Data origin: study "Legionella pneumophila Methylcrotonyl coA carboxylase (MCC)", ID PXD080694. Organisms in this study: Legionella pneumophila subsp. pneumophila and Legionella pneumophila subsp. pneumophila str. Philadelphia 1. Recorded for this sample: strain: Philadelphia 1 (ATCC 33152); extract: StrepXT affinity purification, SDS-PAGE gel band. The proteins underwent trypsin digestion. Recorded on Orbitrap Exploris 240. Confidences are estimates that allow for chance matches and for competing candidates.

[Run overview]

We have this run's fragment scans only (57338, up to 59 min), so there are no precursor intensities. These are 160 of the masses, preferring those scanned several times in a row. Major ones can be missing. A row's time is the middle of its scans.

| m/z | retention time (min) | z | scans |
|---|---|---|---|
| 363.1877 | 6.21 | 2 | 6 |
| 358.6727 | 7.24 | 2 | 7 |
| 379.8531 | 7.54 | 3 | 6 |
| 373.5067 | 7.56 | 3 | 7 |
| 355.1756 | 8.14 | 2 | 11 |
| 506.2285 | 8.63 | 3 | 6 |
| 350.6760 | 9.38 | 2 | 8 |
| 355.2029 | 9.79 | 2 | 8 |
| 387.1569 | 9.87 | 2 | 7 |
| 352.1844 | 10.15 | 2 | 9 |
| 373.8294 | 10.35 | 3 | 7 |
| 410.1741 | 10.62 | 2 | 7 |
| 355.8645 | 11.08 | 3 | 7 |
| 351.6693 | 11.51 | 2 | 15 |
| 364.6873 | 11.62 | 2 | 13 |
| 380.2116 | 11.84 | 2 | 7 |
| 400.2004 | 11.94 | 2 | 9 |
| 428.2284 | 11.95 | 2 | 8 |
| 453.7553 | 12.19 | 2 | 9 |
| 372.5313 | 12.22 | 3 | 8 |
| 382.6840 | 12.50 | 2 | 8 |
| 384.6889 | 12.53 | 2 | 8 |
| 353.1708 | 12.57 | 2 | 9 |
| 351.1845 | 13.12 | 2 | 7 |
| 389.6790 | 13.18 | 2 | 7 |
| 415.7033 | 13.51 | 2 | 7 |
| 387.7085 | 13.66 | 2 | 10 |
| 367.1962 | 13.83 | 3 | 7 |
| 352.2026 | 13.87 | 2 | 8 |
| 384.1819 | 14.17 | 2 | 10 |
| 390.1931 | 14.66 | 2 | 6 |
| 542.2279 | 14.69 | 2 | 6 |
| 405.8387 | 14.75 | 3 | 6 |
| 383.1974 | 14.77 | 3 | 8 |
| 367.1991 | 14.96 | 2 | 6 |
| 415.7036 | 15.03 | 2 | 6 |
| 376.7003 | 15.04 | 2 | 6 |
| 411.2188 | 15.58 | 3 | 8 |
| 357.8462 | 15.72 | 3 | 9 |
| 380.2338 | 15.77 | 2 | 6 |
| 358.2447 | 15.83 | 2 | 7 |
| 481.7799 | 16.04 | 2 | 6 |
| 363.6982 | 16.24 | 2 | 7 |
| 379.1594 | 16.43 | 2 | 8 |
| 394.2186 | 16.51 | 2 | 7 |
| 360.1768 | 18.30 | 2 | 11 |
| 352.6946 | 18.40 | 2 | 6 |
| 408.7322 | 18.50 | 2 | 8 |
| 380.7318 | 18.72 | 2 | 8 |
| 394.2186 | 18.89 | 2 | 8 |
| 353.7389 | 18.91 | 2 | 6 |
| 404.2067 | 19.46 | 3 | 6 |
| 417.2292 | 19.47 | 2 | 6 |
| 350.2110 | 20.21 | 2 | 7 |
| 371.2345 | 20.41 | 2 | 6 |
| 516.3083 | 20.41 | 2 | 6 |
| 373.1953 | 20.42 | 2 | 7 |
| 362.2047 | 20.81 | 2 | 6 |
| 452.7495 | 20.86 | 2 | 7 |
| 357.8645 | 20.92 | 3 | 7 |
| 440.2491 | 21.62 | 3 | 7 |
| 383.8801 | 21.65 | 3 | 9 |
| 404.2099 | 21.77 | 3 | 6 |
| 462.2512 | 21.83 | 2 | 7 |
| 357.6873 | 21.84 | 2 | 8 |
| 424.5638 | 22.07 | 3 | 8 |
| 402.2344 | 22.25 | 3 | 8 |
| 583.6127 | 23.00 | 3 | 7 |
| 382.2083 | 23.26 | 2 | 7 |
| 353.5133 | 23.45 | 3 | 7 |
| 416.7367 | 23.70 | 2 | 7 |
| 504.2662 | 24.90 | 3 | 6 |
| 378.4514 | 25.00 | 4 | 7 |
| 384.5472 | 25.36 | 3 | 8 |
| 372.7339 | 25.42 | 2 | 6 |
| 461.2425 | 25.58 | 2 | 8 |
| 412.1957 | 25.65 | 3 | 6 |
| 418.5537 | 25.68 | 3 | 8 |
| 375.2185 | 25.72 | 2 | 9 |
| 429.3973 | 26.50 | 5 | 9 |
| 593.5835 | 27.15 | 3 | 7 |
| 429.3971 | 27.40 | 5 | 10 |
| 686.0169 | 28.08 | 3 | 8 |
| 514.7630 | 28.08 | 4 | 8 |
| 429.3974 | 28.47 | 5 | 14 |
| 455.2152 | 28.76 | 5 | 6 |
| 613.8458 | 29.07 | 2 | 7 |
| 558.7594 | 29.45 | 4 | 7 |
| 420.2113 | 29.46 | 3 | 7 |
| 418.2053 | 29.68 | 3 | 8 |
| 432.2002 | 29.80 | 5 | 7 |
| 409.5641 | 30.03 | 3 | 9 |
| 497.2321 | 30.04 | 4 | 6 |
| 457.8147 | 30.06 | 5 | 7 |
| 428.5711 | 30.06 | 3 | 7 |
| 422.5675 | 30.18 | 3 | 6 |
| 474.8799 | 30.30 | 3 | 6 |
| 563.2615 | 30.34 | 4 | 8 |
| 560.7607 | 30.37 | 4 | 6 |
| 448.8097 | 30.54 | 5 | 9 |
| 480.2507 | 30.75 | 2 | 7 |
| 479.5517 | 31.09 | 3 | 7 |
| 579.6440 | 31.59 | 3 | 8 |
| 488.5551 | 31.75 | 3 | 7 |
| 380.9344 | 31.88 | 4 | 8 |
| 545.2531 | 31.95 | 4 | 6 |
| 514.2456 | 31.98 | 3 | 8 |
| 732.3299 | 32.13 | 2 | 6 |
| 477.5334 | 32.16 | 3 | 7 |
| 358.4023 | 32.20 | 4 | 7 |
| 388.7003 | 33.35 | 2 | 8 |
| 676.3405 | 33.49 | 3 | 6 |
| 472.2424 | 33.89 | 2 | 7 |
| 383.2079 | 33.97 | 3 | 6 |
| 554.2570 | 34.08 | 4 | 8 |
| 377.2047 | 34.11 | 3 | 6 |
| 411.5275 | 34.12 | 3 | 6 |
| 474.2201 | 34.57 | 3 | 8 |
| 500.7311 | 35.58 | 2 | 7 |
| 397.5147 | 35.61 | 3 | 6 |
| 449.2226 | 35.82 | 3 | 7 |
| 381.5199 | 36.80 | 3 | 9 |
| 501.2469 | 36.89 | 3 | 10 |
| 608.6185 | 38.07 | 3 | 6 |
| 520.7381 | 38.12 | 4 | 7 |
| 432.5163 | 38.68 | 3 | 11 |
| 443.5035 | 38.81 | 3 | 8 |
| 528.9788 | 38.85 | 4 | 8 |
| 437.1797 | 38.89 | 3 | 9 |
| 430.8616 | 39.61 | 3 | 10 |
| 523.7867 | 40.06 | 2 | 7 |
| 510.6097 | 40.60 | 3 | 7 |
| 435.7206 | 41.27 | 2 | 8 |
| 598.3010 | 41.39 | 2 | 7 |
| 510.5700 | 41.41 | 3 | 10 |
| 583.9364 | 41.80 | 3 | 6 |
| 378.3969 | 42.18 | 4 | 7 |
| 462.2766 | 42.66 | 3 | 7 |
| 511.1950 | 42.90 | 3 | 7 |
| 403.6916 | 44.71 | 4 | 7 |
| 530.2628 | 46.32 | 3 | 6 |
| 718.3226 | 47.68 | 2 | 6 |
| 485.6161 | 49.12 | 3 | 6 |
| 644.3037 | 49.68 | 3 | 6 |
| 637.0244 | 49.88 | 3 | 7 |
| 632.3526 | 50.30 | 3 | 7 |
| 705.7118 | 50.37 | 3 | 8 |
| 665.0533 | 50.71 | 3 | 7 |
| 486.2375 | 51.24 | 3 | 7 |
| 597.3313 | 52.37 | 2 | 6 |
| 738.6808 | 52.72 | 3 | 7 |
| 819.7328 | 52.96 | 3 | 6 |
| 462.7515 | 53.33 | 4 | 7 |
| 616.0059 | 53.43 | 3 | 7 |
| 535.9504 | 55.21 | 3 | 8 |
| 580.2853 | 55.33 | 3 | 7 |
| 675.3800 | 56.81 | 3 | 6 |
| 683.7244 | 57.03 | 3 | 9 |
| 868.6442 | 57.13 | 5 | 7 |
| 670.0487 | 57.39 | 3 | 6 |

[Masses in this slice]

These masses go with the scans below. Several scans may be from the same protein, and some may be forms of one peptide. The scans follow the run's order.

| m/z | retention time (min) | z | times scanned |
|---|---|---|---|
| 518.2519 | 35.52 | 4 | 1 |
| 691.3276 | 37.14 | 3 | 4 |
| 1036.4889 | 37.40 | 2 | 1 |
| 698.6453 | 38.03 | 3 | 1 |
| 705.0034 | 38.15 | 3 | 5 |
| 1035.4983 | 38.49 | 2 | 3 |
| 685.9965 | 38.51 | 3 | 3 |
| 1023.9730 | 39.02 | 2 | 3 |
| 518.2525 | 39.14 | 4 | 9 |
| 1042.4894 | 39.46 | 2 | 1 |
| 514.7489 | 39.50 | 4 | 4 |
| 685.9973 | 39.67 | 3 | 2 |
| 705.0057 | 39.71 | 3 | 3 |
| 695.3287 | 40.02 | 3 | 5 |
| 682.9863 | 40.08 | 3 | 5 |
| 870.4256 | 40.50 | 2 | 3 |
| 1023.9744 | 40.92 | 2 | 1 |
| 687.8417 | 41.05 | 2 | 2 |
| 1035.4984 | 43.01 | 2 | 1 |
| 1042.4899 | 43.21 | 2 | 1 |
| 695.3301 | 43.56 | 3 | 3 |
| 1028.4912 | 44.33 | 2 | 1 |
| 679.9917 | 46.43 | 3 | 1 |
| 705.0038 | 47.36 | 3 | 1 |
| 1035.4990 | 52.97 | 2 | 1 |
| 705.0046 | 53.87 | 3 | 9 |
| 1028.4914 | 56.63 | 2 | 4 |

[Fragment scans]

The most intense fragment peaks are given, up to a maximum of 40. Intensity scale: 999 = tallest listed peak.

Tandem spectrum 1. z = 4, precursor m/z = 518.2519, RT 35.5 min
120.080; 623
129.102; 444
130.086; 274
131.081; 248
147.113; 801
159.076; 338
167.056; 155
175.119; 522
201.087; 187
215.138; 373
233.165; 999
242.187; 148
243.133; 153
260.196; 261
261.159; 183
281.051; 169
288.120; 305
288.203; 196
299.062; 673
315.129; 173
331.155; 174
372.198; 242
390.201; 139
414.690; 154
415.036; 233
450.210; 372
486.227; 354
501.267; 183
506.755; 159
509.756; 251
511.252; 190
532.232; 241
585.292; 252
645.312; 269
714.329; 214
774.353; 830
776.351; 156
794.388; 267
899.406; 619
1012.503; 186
Possible identities:
* AATGEVISAEELGGAEVHC[+71.0371]R (weak)
From: Propionyl CoA carboxylase beta subunit (lpg1827, Q5ZUH1), if the peptide is right
Ion assignments:
899.406 y_8
175.119 y_1
450.210 y_8++
486.227 y_3
288.120 internal TGE
585.292 y_4
714.329 y_5
511.252 b_6-H2O
1012.503 y_9
331.155 y_2-H2O
315.129 internal GGAE
506.755 y_9++

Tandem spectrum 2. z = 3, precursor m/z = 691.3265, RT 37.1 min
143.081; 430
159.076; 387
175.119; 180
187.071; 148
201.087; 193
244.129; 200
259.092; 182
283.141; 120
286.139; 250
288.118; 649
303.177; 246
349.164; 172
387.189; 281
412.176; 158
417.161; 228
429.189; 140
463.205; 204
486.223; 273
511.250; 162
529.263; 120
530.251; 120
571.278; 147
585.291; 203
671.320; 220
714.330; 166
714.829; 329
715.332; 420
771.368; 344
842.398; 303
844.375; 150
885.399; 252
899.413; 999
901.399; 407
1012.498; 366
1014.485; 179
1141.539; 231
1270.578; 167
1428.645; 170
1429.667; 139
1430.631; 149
Possible identities: unassigned

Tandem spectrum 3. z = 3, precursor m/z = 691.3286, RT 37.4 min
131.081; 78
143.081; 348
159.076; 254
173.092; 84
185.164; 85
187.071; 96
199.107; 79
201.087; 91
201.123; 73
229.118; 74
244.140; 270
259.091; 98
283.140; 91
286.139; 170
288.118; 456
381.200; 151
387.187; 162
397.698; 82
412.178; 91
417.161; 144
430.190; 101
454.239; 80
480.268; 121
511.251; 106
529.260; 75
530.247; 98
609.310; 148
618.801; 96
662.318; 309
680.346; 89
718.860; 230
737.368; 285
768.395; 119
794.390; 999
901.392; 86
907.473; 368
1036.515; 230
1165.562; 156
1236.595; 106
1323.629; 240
Possible identities:
* AATGEVISAEELGGAEVH[+15.9949]C[+57.0215]R (very weak)
From: Propionyl CoA carboxylase beta subunit (lpg1827, Q5ZUH1), if the peptide is right
Ion assignments:
143.081 b_2
511.251 b_6-H2O
430.190 b_5
283.140 b_4-H2O
412.178 b_5-H2O
901.392 y_8
529.260 b_6

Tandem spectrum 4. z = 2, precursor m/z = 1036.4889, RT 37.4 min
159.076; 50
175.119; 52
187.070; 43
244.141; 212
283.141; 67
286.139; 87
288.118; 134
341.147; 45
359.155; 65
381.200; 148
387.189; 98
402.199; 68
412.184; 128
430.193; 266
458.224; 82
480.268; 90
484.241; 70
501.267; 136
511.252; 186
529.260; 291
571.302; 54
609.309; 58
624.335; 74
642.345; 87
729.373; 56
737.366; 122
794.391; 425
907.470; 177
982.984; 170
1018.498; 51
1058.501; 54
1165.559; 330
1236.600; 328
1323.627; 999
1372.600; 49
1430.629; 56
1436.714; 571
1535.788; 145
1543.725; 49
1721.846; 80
Possible identities:
* AATGEVISAEELGGAEVH[+15.9949]C[+57.0215]R (very weak)
From: Propionyl CoA carboxylase beta subunit (lpg1827, Q5ZUH1), if the peptide is right
Ion assignments:
529.260 b_6
430.193 b_5
511.252 b_6-H2O
501.267 a_6
288.118 internal TGE
412.184 b_5-H2O
387.189 internal TGEV
642.345 b_7
286.139 internal GEV
624.335 b_7-H2O
402.199 a_5
283.141 b_4-H2O
359.155 internal ATGE
1430.629 y_13
729.373 b_8
1058.501 b_11
175.119 y_1
1543.725 y_14

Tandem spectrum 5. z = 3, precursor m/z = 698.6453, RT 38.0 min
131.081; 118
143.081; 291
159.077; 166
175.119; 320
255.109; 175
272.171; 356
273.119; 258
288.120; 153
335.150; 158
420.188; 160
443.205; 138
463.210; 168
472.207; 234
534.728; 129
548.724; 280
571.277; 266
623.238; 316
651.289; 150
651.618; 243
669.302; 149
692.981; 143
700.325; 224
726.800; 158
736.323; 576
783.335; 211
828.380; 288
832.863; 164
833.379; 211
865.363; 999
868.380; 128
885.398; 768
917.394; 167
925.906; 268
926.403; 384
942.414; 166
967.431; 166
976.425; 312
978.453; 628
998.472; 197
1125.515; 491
Possible identities:
* AATGEVISAEELGGAEVHC[+57.0215]R and a calcium ion in place of two protons (+37.947 Da), position not fixed by the fragments (strong)
From: Propionyl CoA carboxylase beta subunit (lpg1827, Q5ZUH1)
Ion assignments:
885.398 y_8
926.403 y_17++ 13C
175.119 y_1
976.425 y_18++
143.081 b_2
828.380 y_7
925.906 y_17++
571.277 y_4
651.618 y_18+++ 13C
472.207 y_3
700.325 y_5
783.335 y_14++
998.472 y_9
917.394 y_17-NH3++
967.431 y_18-H2O++
159.077 internal TG
832.863 y_15++
335.150 y_2
726.800 y_13++
288.120 internal TGE
651.289 y_18+++
692.981 prec-NH3+++
443.205 y_8++
868.380 y_8-NH3
131.081 internal TG-CO

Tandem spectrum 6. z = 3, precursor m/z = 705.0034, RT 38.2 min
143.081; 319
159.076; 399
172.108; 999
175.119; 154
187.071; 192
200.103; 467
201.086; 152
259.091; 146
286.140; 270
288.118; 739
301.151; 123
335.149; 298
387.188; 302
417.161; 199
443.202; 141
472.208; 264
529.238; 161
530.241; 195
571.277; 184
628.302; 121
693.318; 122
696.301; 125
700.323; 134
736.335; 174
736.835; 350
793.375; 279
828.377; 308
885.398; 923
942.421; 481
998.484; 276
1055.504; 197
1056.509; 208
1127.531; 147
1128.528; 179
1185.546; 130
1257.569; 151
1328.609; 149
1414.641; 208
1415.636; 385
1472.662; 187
Against scan 5, this peptide measures about 19.07 Da heavier. Shared peaks include scan 5's y_2, y_3, y_4, y_5, y_7, y_8, y_8++ and y_9.
Possible identities:
* [+57.0215]-AATGEVISAEELGGAEVHC[+57.0215]R (moderate)
* AATGEVISAE[+57.0215]ELGGAEVHC[+57.0215]R (very weak)
From: Propionyl CoA carboxylase beta subunit (lpg1827, Q5ZUH1), if the peptide is right
Ion assignments for the first candidate:
172.108 a_2
885.398 y_8
288.118 internal TGE
200.103 b_2
159.076 internal TG
828.377 y_7
387.188 internal TGEV
335.149 y_2
998.484 y_9
286.140 y_4++
472.208 y_3
1414.641 y_13
417.161 internal SAEE
187.071 internal GE
571.277 y_4
1128.528 y_10 13C
175.119 y_1
201.086 internal AE
1127.531 y_10
259.091 internal EE
443.202 y_8++
700.323 y_5
301.151 b_3

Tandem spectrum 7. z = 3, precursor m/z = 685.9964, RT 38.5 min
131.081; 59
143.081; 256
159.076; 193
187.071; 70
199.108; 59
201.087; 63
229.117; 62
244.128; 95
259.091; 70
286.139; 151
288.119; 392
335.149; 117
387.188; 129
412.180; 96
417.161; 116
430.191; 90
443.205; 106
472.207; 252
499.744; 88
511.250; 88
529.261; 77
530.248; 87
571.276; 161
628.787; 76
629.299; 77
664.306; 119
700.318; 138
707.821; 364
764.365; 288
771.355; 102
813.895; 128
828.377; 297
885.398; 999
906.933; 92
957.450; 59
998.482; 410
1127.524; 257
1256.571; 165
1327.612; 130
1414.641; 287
Relative to scan 5, this peptide measures about 37.95 Da lighter. Recurring here: scan 5's y_2, y_3, y_4, y_5, y_7, y_8, y_8++ and y_9. Shifted by that mass, divided by the ion's charge: scan 5's y_13++ to 707.821, y_14++ to 764.365, y_15++ to 813.895, y_17++ to 906.933, y_18++ to 957.450.
Possible identities:
* AATGEVISAEELGGAEVHC[+57.0215]R (very strong)
From: Propionyl CoA carboxylase beta subunit (lpg1827, Q5ZUH1)
Ion assignments:
885.398 y_8
998.482 y_9
288.119 internal TGE
707.821 y_13++
828.377 y_7
764.365 y_14++
1414.641 y_13
1127.524 y_10
143.081 b_2
472.207 y_3
159.076 internal TG
1256.571 y_11
571.276 y_4
286.139 y_4++
700.318 y_5
1327.612 y_12
387.188 internal TGEV
813.895 y_15++
664.306 y_12++
335.149 y_2
417.161 internal SAEE
443.205 y_8++
771.355 y_6
412.180 b_5-H2O
244.128 b_3
906.933 y_17++
430.191 b_5
511.250 b_6-H2O
499.744 y_9++
529.261 b_6
628.787 y_11++
259.091 internal EE
187.071 internal GE
201.087 internal AE
229.117 internal EV
957.450 y_18++
131.081 internal TG-CO

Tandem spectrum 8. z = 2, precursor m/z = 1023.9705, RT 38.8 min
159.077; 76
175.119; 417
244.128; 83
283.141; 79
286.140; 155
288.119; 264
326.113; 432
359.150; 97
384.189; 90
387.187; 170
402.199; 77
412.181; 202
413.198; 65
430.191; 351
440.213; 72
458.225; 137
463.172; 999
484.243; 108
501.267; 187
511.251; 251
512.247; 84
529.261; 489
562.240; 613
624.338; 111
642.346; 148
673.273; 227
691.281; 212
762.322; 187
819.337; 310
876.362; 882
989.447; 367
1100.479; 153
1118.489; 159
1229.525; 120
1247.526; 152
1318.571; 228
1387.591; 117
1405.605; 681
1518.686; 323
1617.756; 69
Against scan 7, this peptide measures about 9.04 Da lighter. Recurring here: that scan's b_3, b_5 and b_6. Shifted by that mass: scan 7's y_2 to 326.113, y_3 to 463.172, y_4 to 562.240, y_5 to 691.281, y_6 to 762.322.
Possible identities:
* AATGEVISAEELGGAEVHC[+47.9847]R (strong)
From: Propionyl CoA carboxylase beta subunit (lpg1827, Q5ZUH1)
Ion assignments:
463.172 y_3
876.362 y_8
1405.605 y_13
562.240 y_4
529.261 b_6
326.113 y_2
175.119 y_1
989.447 y_9
430.191 b_5
1518.686 y_14
819.337 y_7
288.119 internal TGE
511.251 b_6-H2O
1318.571 y_12
673.273 y_5-H2O
691.281 y_5
412.181 b_5-H2O
762.322 y_6
501.267 a_6
387.187 internal TGEV
1118.489 y_10
286.140 internal GEV
1100.479 y_10-H2O
1247.526 y_11
642.346 b_7
1229.525 y_11-H2O
1387.591 y_13-H2O
624.338 b_7-H2O
244.128 b_3
283.141 b_4-H2O
402.199 a_5
159.077 internal TG
1617.756 y_15

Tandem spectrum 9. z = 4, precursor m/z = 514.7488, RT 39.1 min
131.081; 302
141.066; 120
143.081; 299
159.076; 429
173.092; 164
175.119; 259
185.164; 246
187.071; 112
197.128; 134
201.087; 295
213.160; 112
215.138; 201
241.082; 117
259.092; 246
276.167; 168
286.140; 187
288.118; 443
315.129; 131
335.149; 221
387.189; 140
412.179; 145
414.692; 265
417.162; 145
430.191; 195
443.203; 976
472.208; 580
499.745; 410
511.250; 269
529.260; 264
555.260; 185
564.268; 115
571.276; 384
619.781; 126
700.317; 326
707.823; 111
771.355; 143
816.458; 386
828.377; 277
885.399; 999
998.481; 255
The same neutral mass as scan 7, in a different charge state. Recurring here: scan 7's y_5, y_6, y_7, y_8, y_8++, y_9, y_9++ and y_13++.
Possible identities:
* AATGEVISAEELGGAEVHC[+57.0215]R (very strong)
From: Propionyl CoA carboxylase beta subunit (lpg1827, Q5ZUH1)
Ion assignments:
885.399 y_8
443.203 y_8++
472.208 y_3
288.118 internal TGE
159.076 internal TG
499.745 y_9++
571.276 y_4
700.317 y_5
131.081 internal TG-CO
143.081 b_2
201.087 internal AE
828.377 y_7
511.250 b_6-H2O
414.692 y_7++
529.260 b_6
175.119 y_1
998.481 y_9
185.164 internal VI-CO
259.092 internal EE
335.149 y_2
430.191 b_5
286.140 y_4++
555.260 y_10-H2O++
173.092 internal AT
417.162 internal SAEE
412.179 b_5-H2O
771.355 y_6
387.189 internal TGEV
315.129 internal GGAE
619.781 y_11-H2O++
141.066 internal TG-H2O
241.082 internal EE-H2O
564.268 y_10++
213.160 internal VI
187.071 internal GE
707.823 y_13++

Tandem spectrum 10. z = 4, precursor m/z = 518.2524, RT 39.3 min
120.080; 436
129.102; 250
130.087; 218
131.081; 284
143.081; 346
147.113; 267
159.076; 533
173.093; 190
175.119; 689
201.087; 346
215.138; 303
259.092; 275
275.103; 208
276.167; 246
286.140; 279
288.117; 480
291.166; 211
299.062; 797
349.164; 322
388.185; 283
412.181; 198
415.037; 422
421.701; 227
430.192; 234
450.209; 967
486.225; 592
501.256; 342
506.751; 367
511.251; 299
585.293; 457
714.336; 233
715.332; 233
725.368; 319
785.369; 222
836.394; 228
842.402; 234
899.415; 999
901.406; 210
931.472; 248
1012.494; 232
Against scan 7, the neutral mass is about 14.01 Da heavier. Shared peaks include scan 7's b_2 and b_5. Shifted by that mass: that scan's y_2 to 349.164, y_3 to 486.225, y_4 to 585.293, y_5 to 714.336, y_6 to 785.369.
Possible identities:
* AATGEVISAEELGGAEVHC[+71.0371]R (moderate)
From: Propionyl CoA carboxylase beta subunit (lpg1827, Q5ZUH1), if the peptide is right
Ion assignments:
899.415 y_8
450.209 y_8++
175.119 y_1
486.225 y_3
159.076 internal TG
288.117 internal TGE
585.293 y_4
506.751 y_9++
143.081 b_2
201.087 internal AE
349.164 y_2
511.251 b_6-H2O
131.081 internal TG-CO
286.140 internal GEV
259.092 internal EE
842.402 y_7
430.192 b_5
714.336 y_5
1012.494 y_9
421.701 y_7++
785.369 y_6
412.181 b_5-H2O
173.093 internal AT

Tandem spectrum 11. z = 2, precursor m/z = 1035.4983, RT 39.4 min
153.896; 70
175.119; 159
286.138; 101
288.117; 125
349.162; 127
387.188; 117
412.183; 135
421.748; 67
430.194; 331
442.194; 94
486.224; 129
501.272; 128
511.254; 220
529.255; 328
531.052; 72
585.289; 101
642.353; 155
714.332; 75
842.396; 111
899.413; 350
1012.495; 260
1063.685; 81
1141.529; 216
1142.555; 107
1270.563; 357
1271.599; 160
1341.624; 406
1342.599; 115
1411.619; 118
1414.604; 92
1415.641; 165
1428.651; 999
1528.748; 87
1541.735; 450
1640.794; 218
Compared with scan 7, the neutral mass is about 14.01 Da heavier. Shared peaks include that scan's b_5 and b_6. Shifted by that mass: that scan's y_2 to 349.162, y_3 to 486.224, y_4 to 585.289, y_5 to 714.332, y_7 to 842.396.
Possible identities:
* AATGEVISAEELGGAEVHC[+71.0371]R (strong)
From: Propionyl CoA carboxylase beta subunit (lpg1827, Q5ZUH1)
Ion assignments:
1428.651 y_13
1541.735 y_14
1341.624 y_12
1270.563 y_11
899.413 y_8
430.194 b_5
529.255 b_6
1012.495 y_9
511.254 b_6-H2O
1640.794 y_15
1141.529 y_10
175.119 y_1
642.353 b_7
412.183 b_5-H2O
486.224 y_3
349.162 y_2
288.117 internal TGE
1411.619 y_13-NH3
387.188 internal TGEV
842.396 y_7
585.289 y_4
286.138 internal GEV
714.332 y_5

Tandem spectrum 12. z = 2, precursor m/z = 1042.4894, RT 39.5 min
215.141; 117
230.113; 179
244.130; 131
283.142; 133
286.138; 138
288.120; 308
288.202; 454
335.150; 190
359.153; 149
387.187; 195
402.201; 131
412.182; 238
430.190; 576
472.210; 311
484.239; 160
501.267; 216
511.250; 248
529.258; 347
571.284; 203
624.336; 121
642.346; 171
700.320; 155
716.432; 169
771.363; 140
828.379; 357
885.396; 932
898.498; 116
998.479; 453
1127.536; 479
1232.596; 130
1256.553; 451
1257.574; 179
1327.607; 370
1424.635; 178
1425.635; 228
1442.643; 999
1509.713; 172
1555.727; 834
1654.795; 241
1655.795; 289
Compared with scan 7, this peptide measures about 28.00 Da heavier. Recurring here: that scan's y_5, y_6, y_7, y_8, y_9, y_10, y_11 and y_12. Shifted by that mass: scan 7's y_13 to 1442.643.
Possible identities:
* AATGEVIS[+27.9949]AEELGGAEVHC[+57.0215]R (strong)
From: Propionyl CoA carboxylase beta subunit (lpg1827, Q5ZUH1)
Ion assignments:
1442.643 y_13
885.396 y_8
1555.727 y_14
430.190 b_5
1127.536 y_10
998.479 y_9
1256.553 y_11
1327.607 y_12
828.379 y_7
529.258 b_6
472.210 y_3
288.120 internal TGE
1655.795 y_15 13C
511.250 b_6-H2O
1654.795 y_15
412.182 b_5-H2O
1425.635 y_13-NH3
501.267 a_6
571.284 y_4
387.187 internal TGEV
335.150 y_2
230.113 internal ATG
1424.635 y_13-H2O
642.346 b_7
700.320 y_5
771.363 y_6
286.138 internal GEV
283.142 b_4-H2O
402.201 a_5
244.130 b_3
624.336 b_7-H2O

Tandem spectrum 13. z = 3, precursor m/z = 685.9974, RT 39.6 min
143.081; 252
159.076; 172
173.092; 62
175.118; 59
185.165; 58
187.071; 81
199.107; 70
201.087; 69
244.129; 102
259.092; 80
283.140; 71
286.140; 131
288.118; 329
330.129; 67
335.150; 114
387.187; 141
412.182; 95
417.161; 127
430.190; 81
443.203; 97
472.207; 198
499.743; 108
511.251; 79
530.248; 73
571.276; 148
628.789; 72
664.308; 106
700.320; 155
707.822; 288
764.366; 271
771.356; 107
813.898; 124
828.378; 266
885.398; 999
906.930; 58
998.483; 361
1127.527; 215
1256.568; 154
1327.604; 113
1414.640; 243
Same precursor as scan 7. Recurring here: scan 7's y_11++, y_12, y_12++, y_13, y_13++, y_14++, y_15++ and y_17++.
Possible identities:
* AATGEVISAEELGGAEVHC[+57.0215]R (very strong)
From: Propionyl CoA carboxylase beta subunit (lpg1827, Q5ZUH1)
Ion assignments:
885.398 y_8
998.483 y_9
288.118 internal TGE
707.822 y_13++
764.366 y_14++
828.378 y_7
143.081 b_2
1414.640 y_13
1127.527 y_10
472.207 y_3
159.076 internal TG
700.320 y_5
1256.568 y_11
571.276 y_4
387.187 internal TGEV
286.140 y_4++
417.161 internal SAEE
813.898 y_15++
335.150 y_2
1327.604 y_12
499.743 y_9++
771.356 y_6
664.308 y_12++
244.129 b_3
443.203 y_8++
412.182 b_5-H2O
430.190 b_5
187.071 internal GE
259.092 internal EE
511.251 b_6-H2O
628.789 y_11++
283.140 b_4-H2O
201.087 internal AE
330.129 internal AEE
173.092 internal AT
175.118 y_1
906.930 y_17++

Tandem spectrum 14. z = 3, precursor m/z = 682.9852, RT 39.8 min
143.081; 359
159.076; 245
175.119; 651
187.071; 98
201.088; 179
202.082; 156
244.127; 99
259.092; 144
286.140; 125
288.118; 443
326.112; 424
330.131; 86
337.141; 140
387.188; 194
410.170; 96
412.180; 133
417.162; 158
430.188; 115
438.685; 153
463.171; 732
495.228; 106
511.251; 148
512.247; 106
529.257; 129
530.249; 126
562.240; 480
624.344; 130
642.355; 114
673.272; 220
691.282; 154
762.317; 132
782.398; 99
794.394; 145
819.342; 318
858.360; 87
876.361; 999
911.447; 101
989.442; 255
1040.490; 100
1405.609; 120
Same neutral mass as scan 8, at another charge. Shared peaks include that scan's y_3, y_4, y_5, y_6, y_7, y_8, y_9 and y_13.
Possible identities:
* AATGEVISAEELGGAEVHC[+47.9847]R (strong)
From: Propionyl CoA carboxylase beta subunit (lpg1827, Q5ZUH1)
Ion assignments:
876.361 y_8
463.171 y_3
175.119 y_1
562.240 y_4
288.118 internal TGE
326.112 y_2
143.081 b_2
819.342 y_7
989.442 y_9
159.076 internal TG
673.272 y_5-H2O
387.188 internal TGEV
201.088 internal AE
417.162 internal SAEE
691.282 y_5
438.685 y_8++
511.251 b_6-H2O
259.092 internal EE
337.141 y_5-H2O++
412.180 b_5-H2O
762.317 y_6
529.257 b_6
286.140 internal GEV
1405.609 y_13
430.188 b_5
495.228 y_9++
911.447 b_10-H2O
1040.490 b_11-H2O
244.127 b_3
782.398 b_9-H2O
187.071 internal GE
410.170 y_7++
858.360 y_8-H2O
330.131 internal AEE

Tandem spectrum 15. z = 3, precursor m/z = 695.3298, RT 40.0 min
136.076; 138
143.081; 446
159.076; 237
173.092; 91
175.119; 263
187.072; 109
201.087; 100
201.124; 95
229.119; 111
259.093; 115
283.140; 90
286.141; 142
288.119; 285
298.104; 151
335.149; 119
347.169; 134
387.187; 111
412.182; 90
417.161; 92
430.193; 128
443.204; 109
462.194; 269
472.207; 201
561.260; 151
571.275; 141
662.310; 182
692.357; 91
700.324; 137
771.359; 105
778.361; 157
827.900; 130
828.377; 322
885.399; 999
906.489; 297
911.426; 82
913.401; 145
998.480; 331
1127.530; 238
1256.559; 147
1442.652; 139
Same neutral mass as scan 12, in a different charge state. Recurring here: scan 12's y_4, y_5, y_6, y_7, y_8, y_9, y_10 and y_11.
Possible identities:
* AATGEVIS[+27.9949]AEELGGAEVHC[+57.0215]R (strong)
From: Propionyl CoA carboxylase beta subunit (lpg1827, Q5ZUH1)
Ion assignments:
885.399 y_8
143.081 b_2
998.480 y_9
828.377 y_7
288.119 internal TGE
175.119 y_1
1127.530 y_10
159.076 internal TG
472.207 y_3
778.361 y_14++
1256.559 y_11
286.141 y_4++
571.275 y_4
700.324 y_5
827.900 y_15++
430.193 b_5
335.149 y_2
259.093 internal EE
387.187 internal TGEV
229.119 internal EV
187.072 internal GE
443.204 y_8++
771.359 y_6
201.087 internal AE
201.124 internal EV-CO
173.092 internal AT
283.140 b_4-H2O
412.182 b_5-H2O

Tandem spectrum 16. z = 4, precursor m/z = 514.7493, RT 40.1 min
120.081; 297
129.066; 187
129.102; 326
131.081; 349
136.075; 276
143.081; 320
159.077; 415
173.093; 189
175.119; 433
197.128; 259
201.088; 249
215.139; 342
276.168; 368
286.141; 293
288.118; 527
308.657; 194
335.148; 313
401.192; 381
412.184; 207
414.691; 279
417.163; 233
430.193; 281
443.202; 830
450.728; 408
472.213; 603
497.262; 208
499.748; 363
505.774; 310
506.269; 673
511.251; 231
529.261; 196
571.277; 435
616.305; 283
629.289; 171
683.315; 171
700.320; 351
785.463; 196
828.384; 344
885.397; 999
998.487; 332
The same neutral mass as scan 7, at another charge, but 2 min later. Shared peaks include scan 7's y_4, y_4++, y_5, y_7, y_8, y_8++, y_9 and y_9++.
Possible identities:
* AATGEVISAEELGGAEVHC[+57.0215]R (very strong)
From: Propionyl CoA carboxylase beta subunit (lpg1827, Q5ZUH1)
Ion assignments:
885.397 y_8
443.202 y_8++
472.213 y_3
288.118 internal TGE
571.277 y_4
175.119 y_1
159.077 internal TG
499.748 y_9++
700.320 y_5
131.081 internal TG-CO
828.384 y_7
998.487 y_9
143.081 b_2
335.148 y_2
286.141 y_4++
430.193 b_5
414.691 y_7++
201.088 internal AE
417.163 internal SAEE
511.251 b_6-H2O
412.184 b_5-H2O
529.261 b_6
173.093 internal AT
129.066 internal GA

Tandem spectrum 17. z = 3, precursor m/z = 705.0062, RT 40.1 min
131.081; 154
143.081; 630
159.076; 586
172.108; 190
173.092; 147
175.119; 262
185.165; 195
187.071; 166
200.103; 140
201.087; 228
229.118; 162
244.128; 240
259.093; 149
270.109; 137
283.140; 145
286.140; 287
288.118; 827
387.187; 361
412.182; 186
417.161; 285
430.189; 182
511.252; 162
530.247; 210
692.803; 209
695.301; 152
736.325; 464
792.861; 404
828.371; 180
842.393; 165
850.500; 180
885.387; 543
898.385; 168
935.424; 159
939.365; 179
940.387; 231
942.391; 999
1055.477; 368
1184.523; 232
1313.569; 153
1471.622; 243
Possible identities:
* AATGEVISAEE[+57.0215]LGGAEVHC[+57.0215]R (very weak)
* AATGEVISAEELGGAEVH[+57.0215]C[+57.0215]R (very weak)
* AATGEVISAEELGGAE[+57.0215]VHC[+57.0215]R (very weak)
* AATGEVISAE[+57.0215]ELGGAEVHC[+57.0215]R (very weak)
From: Propionyl CoA carboxylase beta subunit (lpg1827, Q5ZUH1), if the peptide is right
Ion assignments for the first candidate:
288.118 internal TGE
143.081 b_2
885.387 y_8
736.325 y_13++
792.861 y_14++
286.140 y_4++
175.119 y_1
1471.622 y_13
244.128 b_3
1184.523 y_10
692.803 y_12++
412.182 b_5-H2O
430.189 b_5
828.371 y_7
842.393 y_15++
511.252 b_6-H2O
935.424 y_17++
1313.569 y_11
283.140 b_4-H2O

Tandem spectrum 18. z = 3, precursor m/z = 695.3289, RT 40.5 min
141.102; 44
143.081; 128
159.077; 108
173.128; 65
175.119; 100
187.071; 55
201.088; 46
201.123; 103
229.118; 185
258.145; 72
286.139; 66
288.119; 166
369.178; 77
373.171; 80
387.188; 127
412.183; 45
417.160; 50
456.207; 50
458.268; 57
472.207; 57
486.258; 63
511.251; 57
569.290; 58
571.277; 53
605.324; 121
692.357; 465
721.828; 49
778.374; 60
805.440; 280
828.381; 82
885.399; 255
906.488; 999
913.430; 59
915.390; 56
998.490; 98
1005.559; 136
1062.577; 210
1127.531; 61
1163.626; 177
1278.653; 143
Same neutral mass as scan 12, in a different charge state. Shared peaks include that scan's y_3, y_4, y_7, y_8, y_9 and y_10.
Possible identities:
* AATGEVIS[+27.9949]AEELGGAEVHC[+57.0215]R (strong)
From: Propionyl CoA carboxylase beta subunit (lpg1827, Q5ZUH1)
Ion assignments:
885.399 y_8
288.119 internal TGE
143.081 b_2
387.188 internal TGEV
175.119 y_1
998.490 y_9
828.381 y_7
286.139 y_4++
1127.531 y_10
778.374 y_14++
511.251 b_6-H2O
472.207 y_3
571.277 y_4
721.828 y_13++
412.183 b_5-H2O

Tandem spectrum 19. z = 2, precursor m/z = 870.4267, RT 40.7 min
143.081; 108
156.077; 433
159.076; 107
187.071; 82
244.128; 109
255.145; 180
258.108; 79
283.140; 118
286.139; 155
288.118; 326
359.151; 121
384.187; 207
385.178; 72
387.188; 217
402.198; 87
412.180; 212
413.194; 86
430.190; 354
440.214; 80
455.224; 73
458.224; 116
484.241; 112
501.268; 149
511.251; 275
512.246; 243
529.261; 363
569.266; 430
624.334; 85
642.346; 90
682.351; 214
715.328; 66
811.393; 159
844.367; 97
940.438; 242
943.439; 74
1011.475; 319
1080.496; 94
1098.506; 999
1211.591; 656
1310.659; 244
Compared with scan 9, this peptide measures about 316.13 Da lighter. Shared peaks include scan 9's b_2, b_5 and b_6. Moved by the same mass: scan 9's y_3 to 156.077 (y_1 here), y_4 to 255.145 (y_2 here), y_5 to 384.187 (y_3 here), y_6 to 455.224 (y_4 here), y_7 to 512.246 (y_5 here).
Possible identities:
* AATGEVISAEELGGAEVH (very strong)
From: Propionyl CoA carboxylase beta subunit (lpg1827, Q5ZUH1)
Ion assignments:
1098.506 y_11
1211.591 y_12
156.077 y_1
569.266 y_6
529.261 b_6
430.190 b_5
288.118 internal TGE
1011.475 y_10
511.251 b_6-H2O
1310.659 y_13
512.246 y_5
940.438 y_9
387.188 internal TGEV
682.351 y_7
412.180 b_5-H2O
384.187 y_3
255.145 y_2
811.393 y_8
286.139 internal GEV
501.268 a_6
283.140 b_4-H2O
244.128 b_3
143.081 b_2
159.076 internal TG
1080.496 y_11-H2O
642.346 b_7
402.198 a_5
624.334 b_7-H2O
187.071 internal GE
258.108 internal GAE
455.224 y_4

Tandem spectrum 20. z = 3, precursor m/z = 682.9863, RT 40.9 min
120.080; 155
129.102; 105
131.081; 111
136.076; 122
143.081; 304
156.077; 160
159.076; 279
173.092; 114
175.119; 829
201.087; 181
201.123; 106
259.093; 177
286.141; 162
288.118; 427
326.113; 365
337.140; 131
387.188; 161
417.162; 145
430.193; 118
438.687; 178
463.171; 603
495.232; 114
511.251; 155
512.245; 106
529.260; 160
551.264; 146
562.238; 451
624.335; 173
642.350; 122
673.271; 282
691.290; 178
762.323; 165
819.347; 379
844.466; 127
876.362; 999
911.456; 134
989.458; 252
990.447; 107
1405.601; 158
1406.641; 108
The same precursor as scan 14. The peaks in common include scan 14's y_5, y_6, y_7, y_8, y_8++, y_9, y_9++ and y_13.
Possible identities:
* AATGEVISAEELGGAEVHC[+47.9847]R (strong)
From: Propionyl CoA carboxylase beta subunit (lpg1827, Q5ZUH1)
Ion assignments:
876.362 y_8
175.119 y_1
463.171 y_3
562.238 y_4
288.118 internal TGE
819.347 y_7
326.113 y_2
143.081 b_2
673.271 y_5-H2O
159.076 internal TG
989.458 y_9
201.087 internal AE
691.290 y_5
438.687 y_8++
259.093 internal EE
624.335 b_7-H2O
762.323 y_6
286.141 internal GEV
387.188 internal TGEV
529.260 b_6
1405.601 y_13
511.251 b_6-H2O
417.162 internal SAEE
911.456 b_10-H2O
337.140 y_5-H2O++
642.350 b_7
430.193 b_5
495.232 y_9++
173.092 internal AT
131.081 internal TG-CO
201.123 internal IS

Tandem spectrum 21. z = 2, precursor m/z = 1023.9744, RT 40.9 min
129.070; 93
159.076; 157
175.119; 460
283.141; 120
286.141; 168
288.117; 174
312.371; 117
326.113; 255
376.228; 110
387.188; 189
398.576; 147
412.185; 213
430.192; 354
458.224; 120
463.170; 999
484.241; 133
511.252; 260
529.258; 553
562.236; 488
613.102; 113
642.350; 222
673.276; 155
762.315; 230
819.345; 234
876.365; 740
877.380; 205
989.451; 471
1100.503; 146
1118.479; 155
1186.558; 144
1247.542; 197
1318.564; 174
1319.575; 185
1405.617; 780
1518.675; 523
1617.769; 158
Same neutral mass as scan 14, at another charge. Shared peaks include scan 14's y_2, y_3, y_4, y_6, y_7, y_8, y_9 and y_13.
Possible identities:
* AATGEVISAEELGGAEVHC[+47.9847]R (strong)
From: Propionyl CoA carboxylase beta subunit (lpg1827, Q5ZUH1)
Ion assignments:
463.170 y_3
1405.617 y_13
876.365 y_8
529.258 b_6
1518.675 y_14
562.236 y_4
989.451 y_9
175.119 y_1
430.192 b_5
511.252 b_6-H2O
326.113 y_2
819.345 y_7
762.315 y_6
642.350 b_7
412.185 b_5-H2O
1247.542 y_11
387.188 internal TGEV
1319.575 y_12 13C
1318.564 y_12
288.117 internal TGE
286.141 internal GEV
1617.769 y_15
159.076 internal TG
1118.479 y_10
673.276 y_5-H2O
283.141 b_4-H2O

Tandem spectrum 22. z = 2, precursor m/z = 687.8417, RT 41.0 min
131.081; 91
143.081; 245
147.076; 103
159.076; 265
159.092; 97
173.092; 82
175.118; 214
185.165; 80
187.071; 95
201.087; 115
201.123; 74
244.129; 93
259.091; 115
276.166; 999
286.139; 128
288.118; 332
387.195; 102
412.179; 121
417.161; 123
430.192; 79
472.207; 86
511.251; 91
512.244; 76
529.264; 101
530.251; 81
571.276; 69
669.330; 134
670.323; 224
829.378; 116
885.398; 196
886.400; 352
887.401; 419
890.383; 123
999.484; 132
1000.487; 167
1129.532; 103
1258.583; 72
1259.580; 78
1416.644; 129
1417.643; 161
Compared with scan 19, the neutral mass is about 365.17 Da lighter. Recurring here: that scan's b_2, b_3, b_5 and b_6. Shifted by that mass: that scan's y_5 to 147.076 (y_2 here).
Possible identities:
* AATGEVISAEELGGA (strong)
From: Propionyl CoA carboxylase beta subunit (lpg1827, Q5ZUH1)
Ion assignments:
143.081 b_2
412.179 b_5-H2O
147.076 y_2
529.264 b_6
244.129 b_3
511.251 b_6-H2O
430.192 b_5

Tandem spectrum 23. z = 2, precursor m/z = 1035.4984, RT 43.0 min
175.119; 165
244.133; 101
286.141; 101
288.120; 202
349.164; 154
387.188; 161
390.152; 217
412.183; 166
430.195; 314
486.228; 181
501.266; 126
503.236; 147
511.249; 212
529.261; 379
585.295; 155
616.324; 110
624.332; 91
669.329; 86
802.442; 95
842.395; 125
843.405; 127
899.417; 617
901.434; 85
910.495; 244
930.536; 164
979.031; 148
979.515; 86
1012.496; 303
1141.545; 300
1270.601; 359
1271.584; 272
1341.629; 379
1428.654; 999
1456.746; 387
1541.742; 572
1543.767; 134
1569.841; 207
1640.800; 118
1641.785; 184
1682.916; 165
Same precursor as scan 11, but 4 min later. Shared peaks include that scan's y_7, y_8, y_9, y_10, y_12, y_13, y_14 and y_15.
Possible identities:
* AATGEVISAEELGGAEVHC[+71.0371]R (strong)
From: Propionyl CoA carboxylase beta subunit (lpg1827, Q5ZUH1)
Ion assignments:
1428.654 y_13
899.417 y_8
1541.742 y_14
1341.629 y_12
529.261 b_6
1270.601 y_11
430.195 b_5
1012.496 y_9
1141.545 y_10
511.249 b_6-H2O
288.120 internal TGE
486.228 y_3
412.183 b_5-H2O
175.119 y_1
387.188 internal TGEV
585.295 y_4
349.164 y_2
843.405 y_7 13C
501.266 a_6
842.395 y_7
1640.800 y_15
244.133 b_3
286.141 internal GEV
624.332 b_7-H2O

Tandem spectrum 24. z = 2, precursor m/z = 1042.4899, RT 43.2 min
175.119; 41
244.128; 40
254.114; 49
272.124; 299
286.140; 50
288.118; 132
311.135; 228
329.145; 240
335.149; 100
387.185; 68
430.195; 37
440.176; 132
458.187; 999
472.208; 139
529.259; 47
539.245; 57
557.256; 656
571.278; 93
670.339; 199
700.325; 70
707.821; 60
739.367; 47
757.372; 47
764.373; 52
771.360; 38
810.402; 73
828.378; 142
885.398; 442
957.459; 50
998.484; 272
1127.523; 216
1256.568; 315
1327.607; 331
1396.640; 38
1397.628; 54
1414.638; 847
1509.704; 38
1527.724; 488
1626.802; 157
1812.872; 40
Same neutral mass as scan 18, in a different charge state, but 3 min later. A modification may sit on another residue here, which would move the fragments between the two sites. Recurring here: that scan's y_1, y_3, y_4, y_7, y_8, y_9 and y_10.
Possible identities:
* [+27.9949]-AATGEVISAEELGGAEVHC[+57.0215]R (moderate)
* AAT[+27.9949]GEVISAEELGGAEVHC[+57.0215]R (very weak)
From: Propionyl CoA carboxylase beta subunit (lpg1827, Q5ZUH1)
Ion assignments for the first candidate:
458.187 b_5
1414.638 y_13
557.256 b_6
1527.724 y_14
885.398 y_8
1327.607 y_12
1256.568 y_11
272.124 b_3
998.484 y_9
329.145 b_4
311.135 b_4-H2O
1127.523 y_10
670.339 b_7
1626.802 y_15
828.378 y_7
472.208 y_3
288.118 internal TGE
440.176 b_5-H2O
335.149 y_2
571.278 y_4
810.402 b_9-H2O
700.325 y_5
387.185 internal TGEV
707.821 y_13++
539.245 b_6-H2O
764.373 y_14++
286.140 internal GEV
957.459 b_10
254.114 b_3-H2O
757.372 b_8
529.259 a_6
739.367 b_8-H2O
175.119 y_1
1812.872 y_17
244.128 a_3
771.360 y_6
1396.640 y_13-H2O
1509.704 y_14-H2O
430.195 a_5

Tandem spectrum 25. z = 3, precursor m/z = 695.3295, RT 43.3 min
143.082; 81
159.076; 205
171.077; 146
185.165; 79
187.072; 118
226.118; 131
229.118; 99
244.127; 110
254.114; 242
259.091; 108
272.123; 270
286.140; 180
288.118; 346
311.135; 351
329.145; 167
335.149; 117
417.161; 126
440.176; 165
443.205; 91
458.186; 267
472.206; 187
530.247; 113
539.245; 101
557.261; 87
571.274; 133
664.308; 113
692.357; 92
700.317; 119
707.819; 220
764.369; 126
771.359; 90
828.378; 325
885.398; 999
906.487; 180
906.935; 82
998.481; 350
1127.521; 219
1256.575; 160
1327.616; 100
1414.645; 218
The same precursor as scan 15, but 3 min later. A modification may sit on another residue here, which would move the fragments between the two sites. The peaks in common include that scan's y_5, y_6, y_7, y_8, y_8++, y_9, y_10 and y_11.
Possible identities:
* [+27.9949]-AATGEVISAEELGGAEVHC[+57.0215]R (moderate)
* AAT[+27.9949]GEVISAEELGGAEVHC[+57.0215]R (very weak)
From: Propionyl CoA carboxylase beta subunit (lpg1827, Q5ZUH1)
Ion assignments for the first candidate:
885.398 y_8
311.135 b_4-H2O
998.481 y_9
288.118 internal TGE
828.378 y_7
272.123 b_3
458.186 b_5
254.114 b_3-H2O
707.819 y_13++
1127.521 y_10
1414.645 y_13
159.076 internal TG
472.206 y_3
286.140 y_4++
329.145 b_4
440.176 b_5-H2O
1256.575 y_11
171.077 b_2
571.274 y_4
417.161 internal SAEE
764.369 y_14++
700.317 y_5
187.072 internal GE
335.149 y_2
664.308 y_12++
244.127 a_3
259.091 internal EE
539.245 b_6-H2O
1327.616 y_12
229.118 internal EV
443.205 y_8++
771.359 y_6
557.261 b_6
906.935 y_17++
143.082 a_2

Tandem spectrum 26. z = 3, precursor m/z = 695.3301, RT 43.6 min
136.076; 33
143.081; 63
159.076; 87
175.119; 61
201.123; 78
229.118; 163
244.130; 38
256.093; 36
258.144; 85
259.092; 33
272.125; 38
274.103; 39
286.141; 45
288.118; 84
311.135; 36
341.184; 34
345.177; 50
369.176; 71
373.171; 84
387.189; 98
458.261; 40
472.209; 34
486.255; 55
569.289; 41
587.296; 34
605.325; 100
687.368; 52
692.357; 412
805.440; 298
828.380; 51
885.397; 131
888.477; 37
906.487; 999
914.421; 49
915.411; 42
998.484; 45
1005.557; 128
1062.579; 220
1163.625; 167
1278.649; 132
Possible identities:
* AAT[+27.9949]GEVISAEELGGAEVHC[+57.0215]R (very weak)
* [+27.9949]-AATGEVISAEELGGAEVHC[+57.0215]R (very weak)
From: Propionyl CoA carboxylase beta subunit (lpg1827, Q5ZUH1), if the peptide is right
Ion assignments for the first candidate:
885.397 y_8
143.081 b_2
175.119 y_1
828.380 y_7
286.141 y_4++
998.484 y_9
244.130 a_3
272.125 b_3
311.135 b_4-H2O
472.209 y_3

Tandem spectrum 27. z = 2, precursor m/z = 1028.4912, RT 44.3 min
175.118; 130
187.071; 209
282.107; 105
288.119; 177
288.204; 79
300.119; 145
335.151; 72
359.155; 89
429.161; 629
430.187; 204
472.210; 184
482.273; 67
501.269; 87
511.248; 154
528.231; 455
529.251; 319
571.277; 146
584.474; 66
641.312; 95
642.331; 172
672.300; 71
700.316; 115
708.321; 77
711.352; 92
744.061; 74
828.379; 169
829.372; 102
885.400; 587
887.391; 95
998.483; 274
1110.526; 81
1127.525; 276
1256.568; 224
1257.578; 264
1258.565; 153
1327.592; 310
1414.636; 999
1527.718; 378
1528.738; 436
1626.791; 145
The same neutral mass as scan 16, in a different charge state, but 4 min later. Recurring here: that scan's y_1, y_2, y_3, y_4, y_5, y_7, y_8 and y_9.
Possible identities:
* AATGEVISAEELGGAEVHC[+57.0215]R (very strong)
From: Propionyl CoA carboxylase beta subunit (lpg1827, Q5ZUH1)
Ion assignments:
1414.636 y_13
885.400 y_8
1527.718 y_14
1327.592 y_12
1127.525 y_10
998.483 y_9
1257.578 y_11 13C
1256.568 y_11
187.071 internal GE
430.187 b_5
472.210 y_3
288.119 internal TGE
828.379 y_7
511.248 b_6-H2O
571.277 y_4
1626.791 y_15
175.118 y_1
700.316 y_5
359.155 internal ATGE
335.151 y_2

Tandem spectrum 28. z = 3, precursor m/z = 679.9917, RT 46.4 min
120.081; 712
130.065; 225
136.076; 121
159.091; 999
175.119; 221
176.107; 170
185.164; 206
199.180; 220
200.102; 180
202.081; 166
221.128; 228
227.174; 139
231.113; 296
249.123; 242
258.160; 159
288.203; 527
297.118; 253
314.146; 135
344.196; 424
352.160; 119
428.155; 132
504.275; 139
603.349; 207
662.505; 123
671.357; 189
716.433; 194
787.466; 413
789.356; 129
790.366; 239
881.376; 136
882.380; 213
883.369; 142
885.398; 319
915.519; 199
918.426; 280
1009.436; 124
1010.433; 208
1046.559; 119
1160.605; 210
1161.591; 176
Possible identities: unassigned

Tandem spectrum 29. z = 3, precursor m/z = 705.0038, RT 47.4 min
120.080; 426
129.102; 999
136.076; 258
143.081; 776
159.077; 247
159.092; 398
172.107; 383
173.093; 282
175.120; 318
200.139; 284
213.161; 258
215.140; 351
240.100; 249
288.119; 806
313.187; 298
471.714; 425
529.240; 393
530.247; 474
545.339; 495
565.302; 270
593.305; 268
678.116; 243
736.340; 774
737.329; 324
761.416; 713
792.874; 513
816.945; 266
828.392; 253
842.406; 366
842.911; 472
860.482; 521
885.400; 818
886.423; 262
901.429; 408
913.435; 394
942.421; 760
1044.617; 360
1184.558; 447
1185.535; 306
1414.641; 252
Against scan 13, this peptide measures about 57.02 Da heavier. The peaks in common include scan 13's b_2 and y_1. Moved by the same mass, divided by the ion's charge: scan 13's y_6 to 828.392, y_7 to 885.400, y_8 to 942.421, y_8++ to 471.714, y_10 to 1184.558.
Possible identities:
* AATGEVISAEELGGAEVH[+57.0215]C[+57.0215]R (moderate)
From: Propionyl CoA carboxylase beta subunit (lpg1827, Q5ZUH1), if the peptide is right
Ion assignments:
885.400 y_7
288.119 internal TGE
143.081 b_2
736.340 y_13++
942.421 y_8
792.874 y_14++
842.911 y_15++ 13C
1184.558 y_10
471.714 y_8++
529.240 y_3
842.406 y_15++
175.120 y_1
828.392 y_6

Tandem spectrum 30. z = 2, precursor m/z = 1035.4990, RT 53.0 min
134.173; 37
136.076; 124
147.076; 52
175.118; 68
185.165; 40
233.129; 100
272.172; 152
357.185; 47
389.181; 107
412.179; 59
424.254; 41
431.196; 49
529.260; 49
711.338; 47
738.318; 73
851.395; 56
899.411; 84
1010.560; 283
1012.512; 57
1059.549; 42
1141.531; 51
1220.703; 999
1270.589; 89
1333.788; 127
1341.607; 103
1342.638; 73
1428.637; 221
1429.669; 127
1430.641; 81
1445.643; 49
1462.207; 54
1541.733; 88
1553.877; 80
Possible identities:
* AATGEVISAEELGGAE[+14.0157]VHC[+57.0215]R (very weak)
From: Propionyl CoA carboxylase beta subunit (lpg1827, Q5ZUH1), if the peptide is right
Ion assignments:
1428.637 y_13
1341.607 y_12
1270.589 y_11
1541.733 y_14
899.411 y_8
175.118 y_1
412.179 b_5-H2O
1012.512 y_9
1141.531 y_10
529.260 b_6

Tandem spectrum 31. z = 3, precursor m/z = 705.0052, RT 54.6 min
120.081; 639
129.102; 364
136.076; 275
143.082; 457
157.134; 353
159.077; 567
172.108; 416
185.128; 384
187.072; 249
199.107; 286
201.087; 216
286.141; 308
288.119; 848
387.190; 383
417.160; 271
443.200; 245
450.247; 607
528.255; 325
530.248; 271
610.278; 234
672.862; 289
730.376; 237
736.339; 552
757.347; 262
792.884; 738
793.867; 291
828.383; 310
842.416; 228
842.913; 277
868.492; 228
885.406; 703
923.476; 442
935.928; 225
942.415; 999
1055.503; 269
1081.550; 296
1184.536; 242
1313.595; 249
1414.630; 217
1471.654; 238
Possible identities:
* AATGEVISAEELGGAEVH[+57.0215]C[+57.0215]R (weak)
* AATGEVISAEELGGAE[+57.0215]VHC[+57.0215]R (very weak)
From: Propionyl CoA carboxylase beta subunit (lpg1827, Q5ZUH1), if the peptide is right
Ion assignments for the first candidate:
942.415 y_8
288.119 internal TGE
792.884 y_14++
885.406 y_7
736.339 y_13++
143.082 b_2
387.190 internal TGEV
528.255 y_9++
828.383 y_6
286.141 internal GEV
842.913 y_15++ 13C
417.160 internal SAEE
1055.503 y_9
757.347 y_5
1313.595 y_11
443.200 y_7++
1184.536 y_10
1471.654 y_13
842.416 y_15++

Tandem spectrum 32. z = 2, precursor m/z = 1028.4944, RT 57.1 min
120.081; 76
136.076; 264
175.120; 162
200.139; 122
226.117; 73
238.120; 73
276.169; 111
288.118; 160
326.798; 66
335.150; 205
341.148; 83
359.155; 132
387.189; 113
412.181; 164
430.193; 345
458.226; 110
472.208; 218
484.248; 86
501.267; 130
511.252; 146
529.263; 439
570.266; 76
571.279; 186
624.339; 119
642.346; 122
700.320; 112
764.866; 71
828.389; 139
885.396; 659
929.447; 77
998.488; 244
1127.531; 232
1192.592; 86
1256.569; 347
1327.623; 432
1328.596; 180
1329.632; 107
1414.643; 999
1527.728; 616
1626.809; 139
Same neutral mass as scan 13, at another charge, but 18 min later. The peaks in common include scan 13's y_5, y_7, y_8, y_9, y_10, y_11, y_12 and y_13.
Possible identities:
* AATGEVISAEELGGAEVHC[+57.0215]R (very strong)
From: Propionyl CoA carboxylase beta subunit (lpg1827, Q5ZUH1)
Ion assignments:
1414.643 y_13
885.396 y_8
1527.728 y_14
529.263 b_6
1327.623 y_12
1256.569 y_11
430.193 b_5
998.488 y_9
1127.531 y_10
472.208 y_3
335.150 y_2
571.279 y_4
412.181 b_5-H2O
175.120 y_1
288.118 internal TGE
511.252 b_6-H2O
1626.809 y_15
828.389 y_7
359.155 internal ATGE
501.267 a_6
642.346 b_7
624.339 b_7-H2O
387.189 internal TGEV
700.320 y_5
929.447 b_10
226.117 b_3-H2O

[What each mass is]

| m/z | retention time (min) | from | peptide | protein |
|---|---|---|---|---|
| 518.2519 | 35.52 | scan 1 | AATGEVISAEELGGAEVHC[+71.0371]R (only a guess) | Propionyl CoA carboxylase beta subunit (Q5ZUH1), if the peptide is right |
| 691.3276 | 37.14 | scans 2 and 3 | AATGEVISAEELGGAEVH[+15.9949]C[+57.0215]R (only a guess) | Propionyl CoA carboxylase beta subunit (Q5ZUH1), if the peptide is right |
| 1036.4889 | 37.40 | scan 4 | AATGEVISAEELGGAEVH[+15.9949]C[+57.0215]R (only a guess) | Propionyl CoA carboxylase beta subunit (Q5ZUH1), if the peptide is right |
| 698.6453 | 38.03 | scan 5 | AATGEVISAEELGGAEVHC[+57.0215]R, carrying a calcium ion in place of two protons (+37.947 Da) at an undetermined site | Propionyl CoA carboxylase beta subunit (Q5ZUH1) |
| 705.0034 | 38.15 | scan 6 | [+57.0215]-AATGEVISAEELGGAEVHC[+57.0215]R (uncertain) | Propionyl CoA carboxylase beta subunit (Q5ZUH1), if the peptide is right |
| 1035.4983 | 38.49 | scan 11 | AATGEVISAEELGGAEVHC[+71.0371]R | Propionyl CoA carboxylase beta subunit (Q5ZUH1) |
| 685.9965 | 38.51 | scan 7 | AATGEVISAEELGGAEVHC[+57.0215]R | Propionyl CoA carboxylase beta subunit (Q5ZUH1) |
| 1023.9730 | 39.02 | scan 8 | AATGEVISAEELGGAEVHC[+47.9847]R | Propionyl CoA carboxylase beta subunit (Q5ZUH1) |
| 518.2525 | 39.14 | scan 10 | AATGEVISAEELGGAEVHC[+71.0371]R (uncertain) | Propionyl CoA carboxylase beta subunit (Q5ZUH1), if the peptide is right |
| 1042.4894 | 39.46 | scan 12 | AATGEVIS[+27.9949]AEELGGAEVHC[+57.0215]R | Propionyl CoA carboxylase beta subunit (Q5ZUH1) |
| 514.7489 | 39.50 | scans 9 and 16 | AATGEVISAEELGGAEVHC[+57.0215]R | Propionyl CoA carboxylase beta subunit (Q5ZUH1) |
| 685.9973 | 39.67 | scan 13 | AATGEVISAEELGGAEVHC[+57.0215]R | Propionyl CoA carboxylase beta subunit (Q5ZUH1) |
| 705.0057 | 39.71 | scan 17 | AATGEVISAEE[+57.0215]LGGAEVHC[+57.0215]R (only a guess) | Propionyl CoA carboxylase beta subunit (Q5ZUH1), if the peptide is right |
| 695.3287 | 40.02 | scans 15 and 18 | AATGEVIS[+27.9949]AEELGGAEVHC[+57.0215]R | Propionyl CoA carboxylase beta subunit (Q5ZUH1) |
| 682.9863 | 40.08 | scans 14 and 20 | AATGEVISAEELGGAEVHC[+47.9847]R | Propionyl CoA carboxylase beta subunit (Q5ZUH1) |
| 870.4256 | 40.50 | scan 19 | AATGEVISAEELGGAEVH | Propionyl CoA carboxylase beta subunit (Q5ZUH1) |
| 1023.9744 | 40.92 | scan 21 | AATGEVISAEELGGAEVHC[+47.9847]R | Propionyl CoA carboxylase beta subunit (Q5ZUH1) |
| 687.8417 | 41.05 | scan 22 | AATGEVISAEELGGA | Propionyl CoA carboxylase beta subunit (Q5ZUH1) |
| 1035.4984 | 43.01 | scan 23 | AATGEVISAEELGGAEVHC[+71.0371]R | Propionyl CoA carboxylase beta subunit (Q5ZUH1) |
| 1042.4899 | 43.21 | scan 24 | [+27.9949]-AATGEVISAEELGGAEVHC[+57.0215]R (site uncertain) | Propionyl CoA carboxylase beta subunit (Q5ZUH1) |
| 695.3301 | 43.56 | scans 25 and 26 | [+27.9949]-AATGEVISAEELGGAEVHC[+57.0215]R (site uncertain) | Propionyl CoA carboxylase beta subunit (Q5ZUH1) |
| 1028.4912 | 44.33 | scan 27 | AATGEVISAEELGGAEVHC[+57.0215]R | Propionyl CoA carboxylase beta subunit (Q5ZUH1) |
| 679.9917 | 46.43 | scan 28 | unassigned | - |
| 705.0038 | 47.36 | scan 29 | AATGEVISAEELGGAEVH[+57.0215]C[+57.0215]R (uncertain) | Propionyl CoA carboxylase beta subunit (Q5ZUH1), if the peptide is right |
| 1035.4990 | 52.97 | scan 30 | AATGEVISAEELGGAE[+14.0157]VHC[+57.0215]R (only a guess) | Propionyl CoA carboxylase beta subunit (Q5ZUH1), if the peptide is right |
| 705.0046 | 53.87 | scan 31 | AATGEVISAEELGGAEVH[+57.0215]C[+57.0215]R (only a guess) | Propionyl CoA carboxylase beta subunit (Q5ZUH1), if the peptide is right |
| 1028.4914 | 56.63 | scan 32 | AATGEVISAEELGGAEVHC[+57.0215]R | Propionyl CoA carboxylase beta subunit (Q5ZUH1) |

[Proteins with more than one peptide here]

- Scans 5, 7, 8, 9, 11, 12, 13, 14, 15, 16, 18, 19, 20, 21, 22, 23, 24, 25, 27 and 32: 3 peptides of Propionyl CoA carboxylase beta subunit (lpg1827, Q5ZUH1). These scans cover residues 221-240 of its 535 residues. Scans 1, 3, 4, 6, 10, 17, 26, 29, 30 and 31 may belong here too.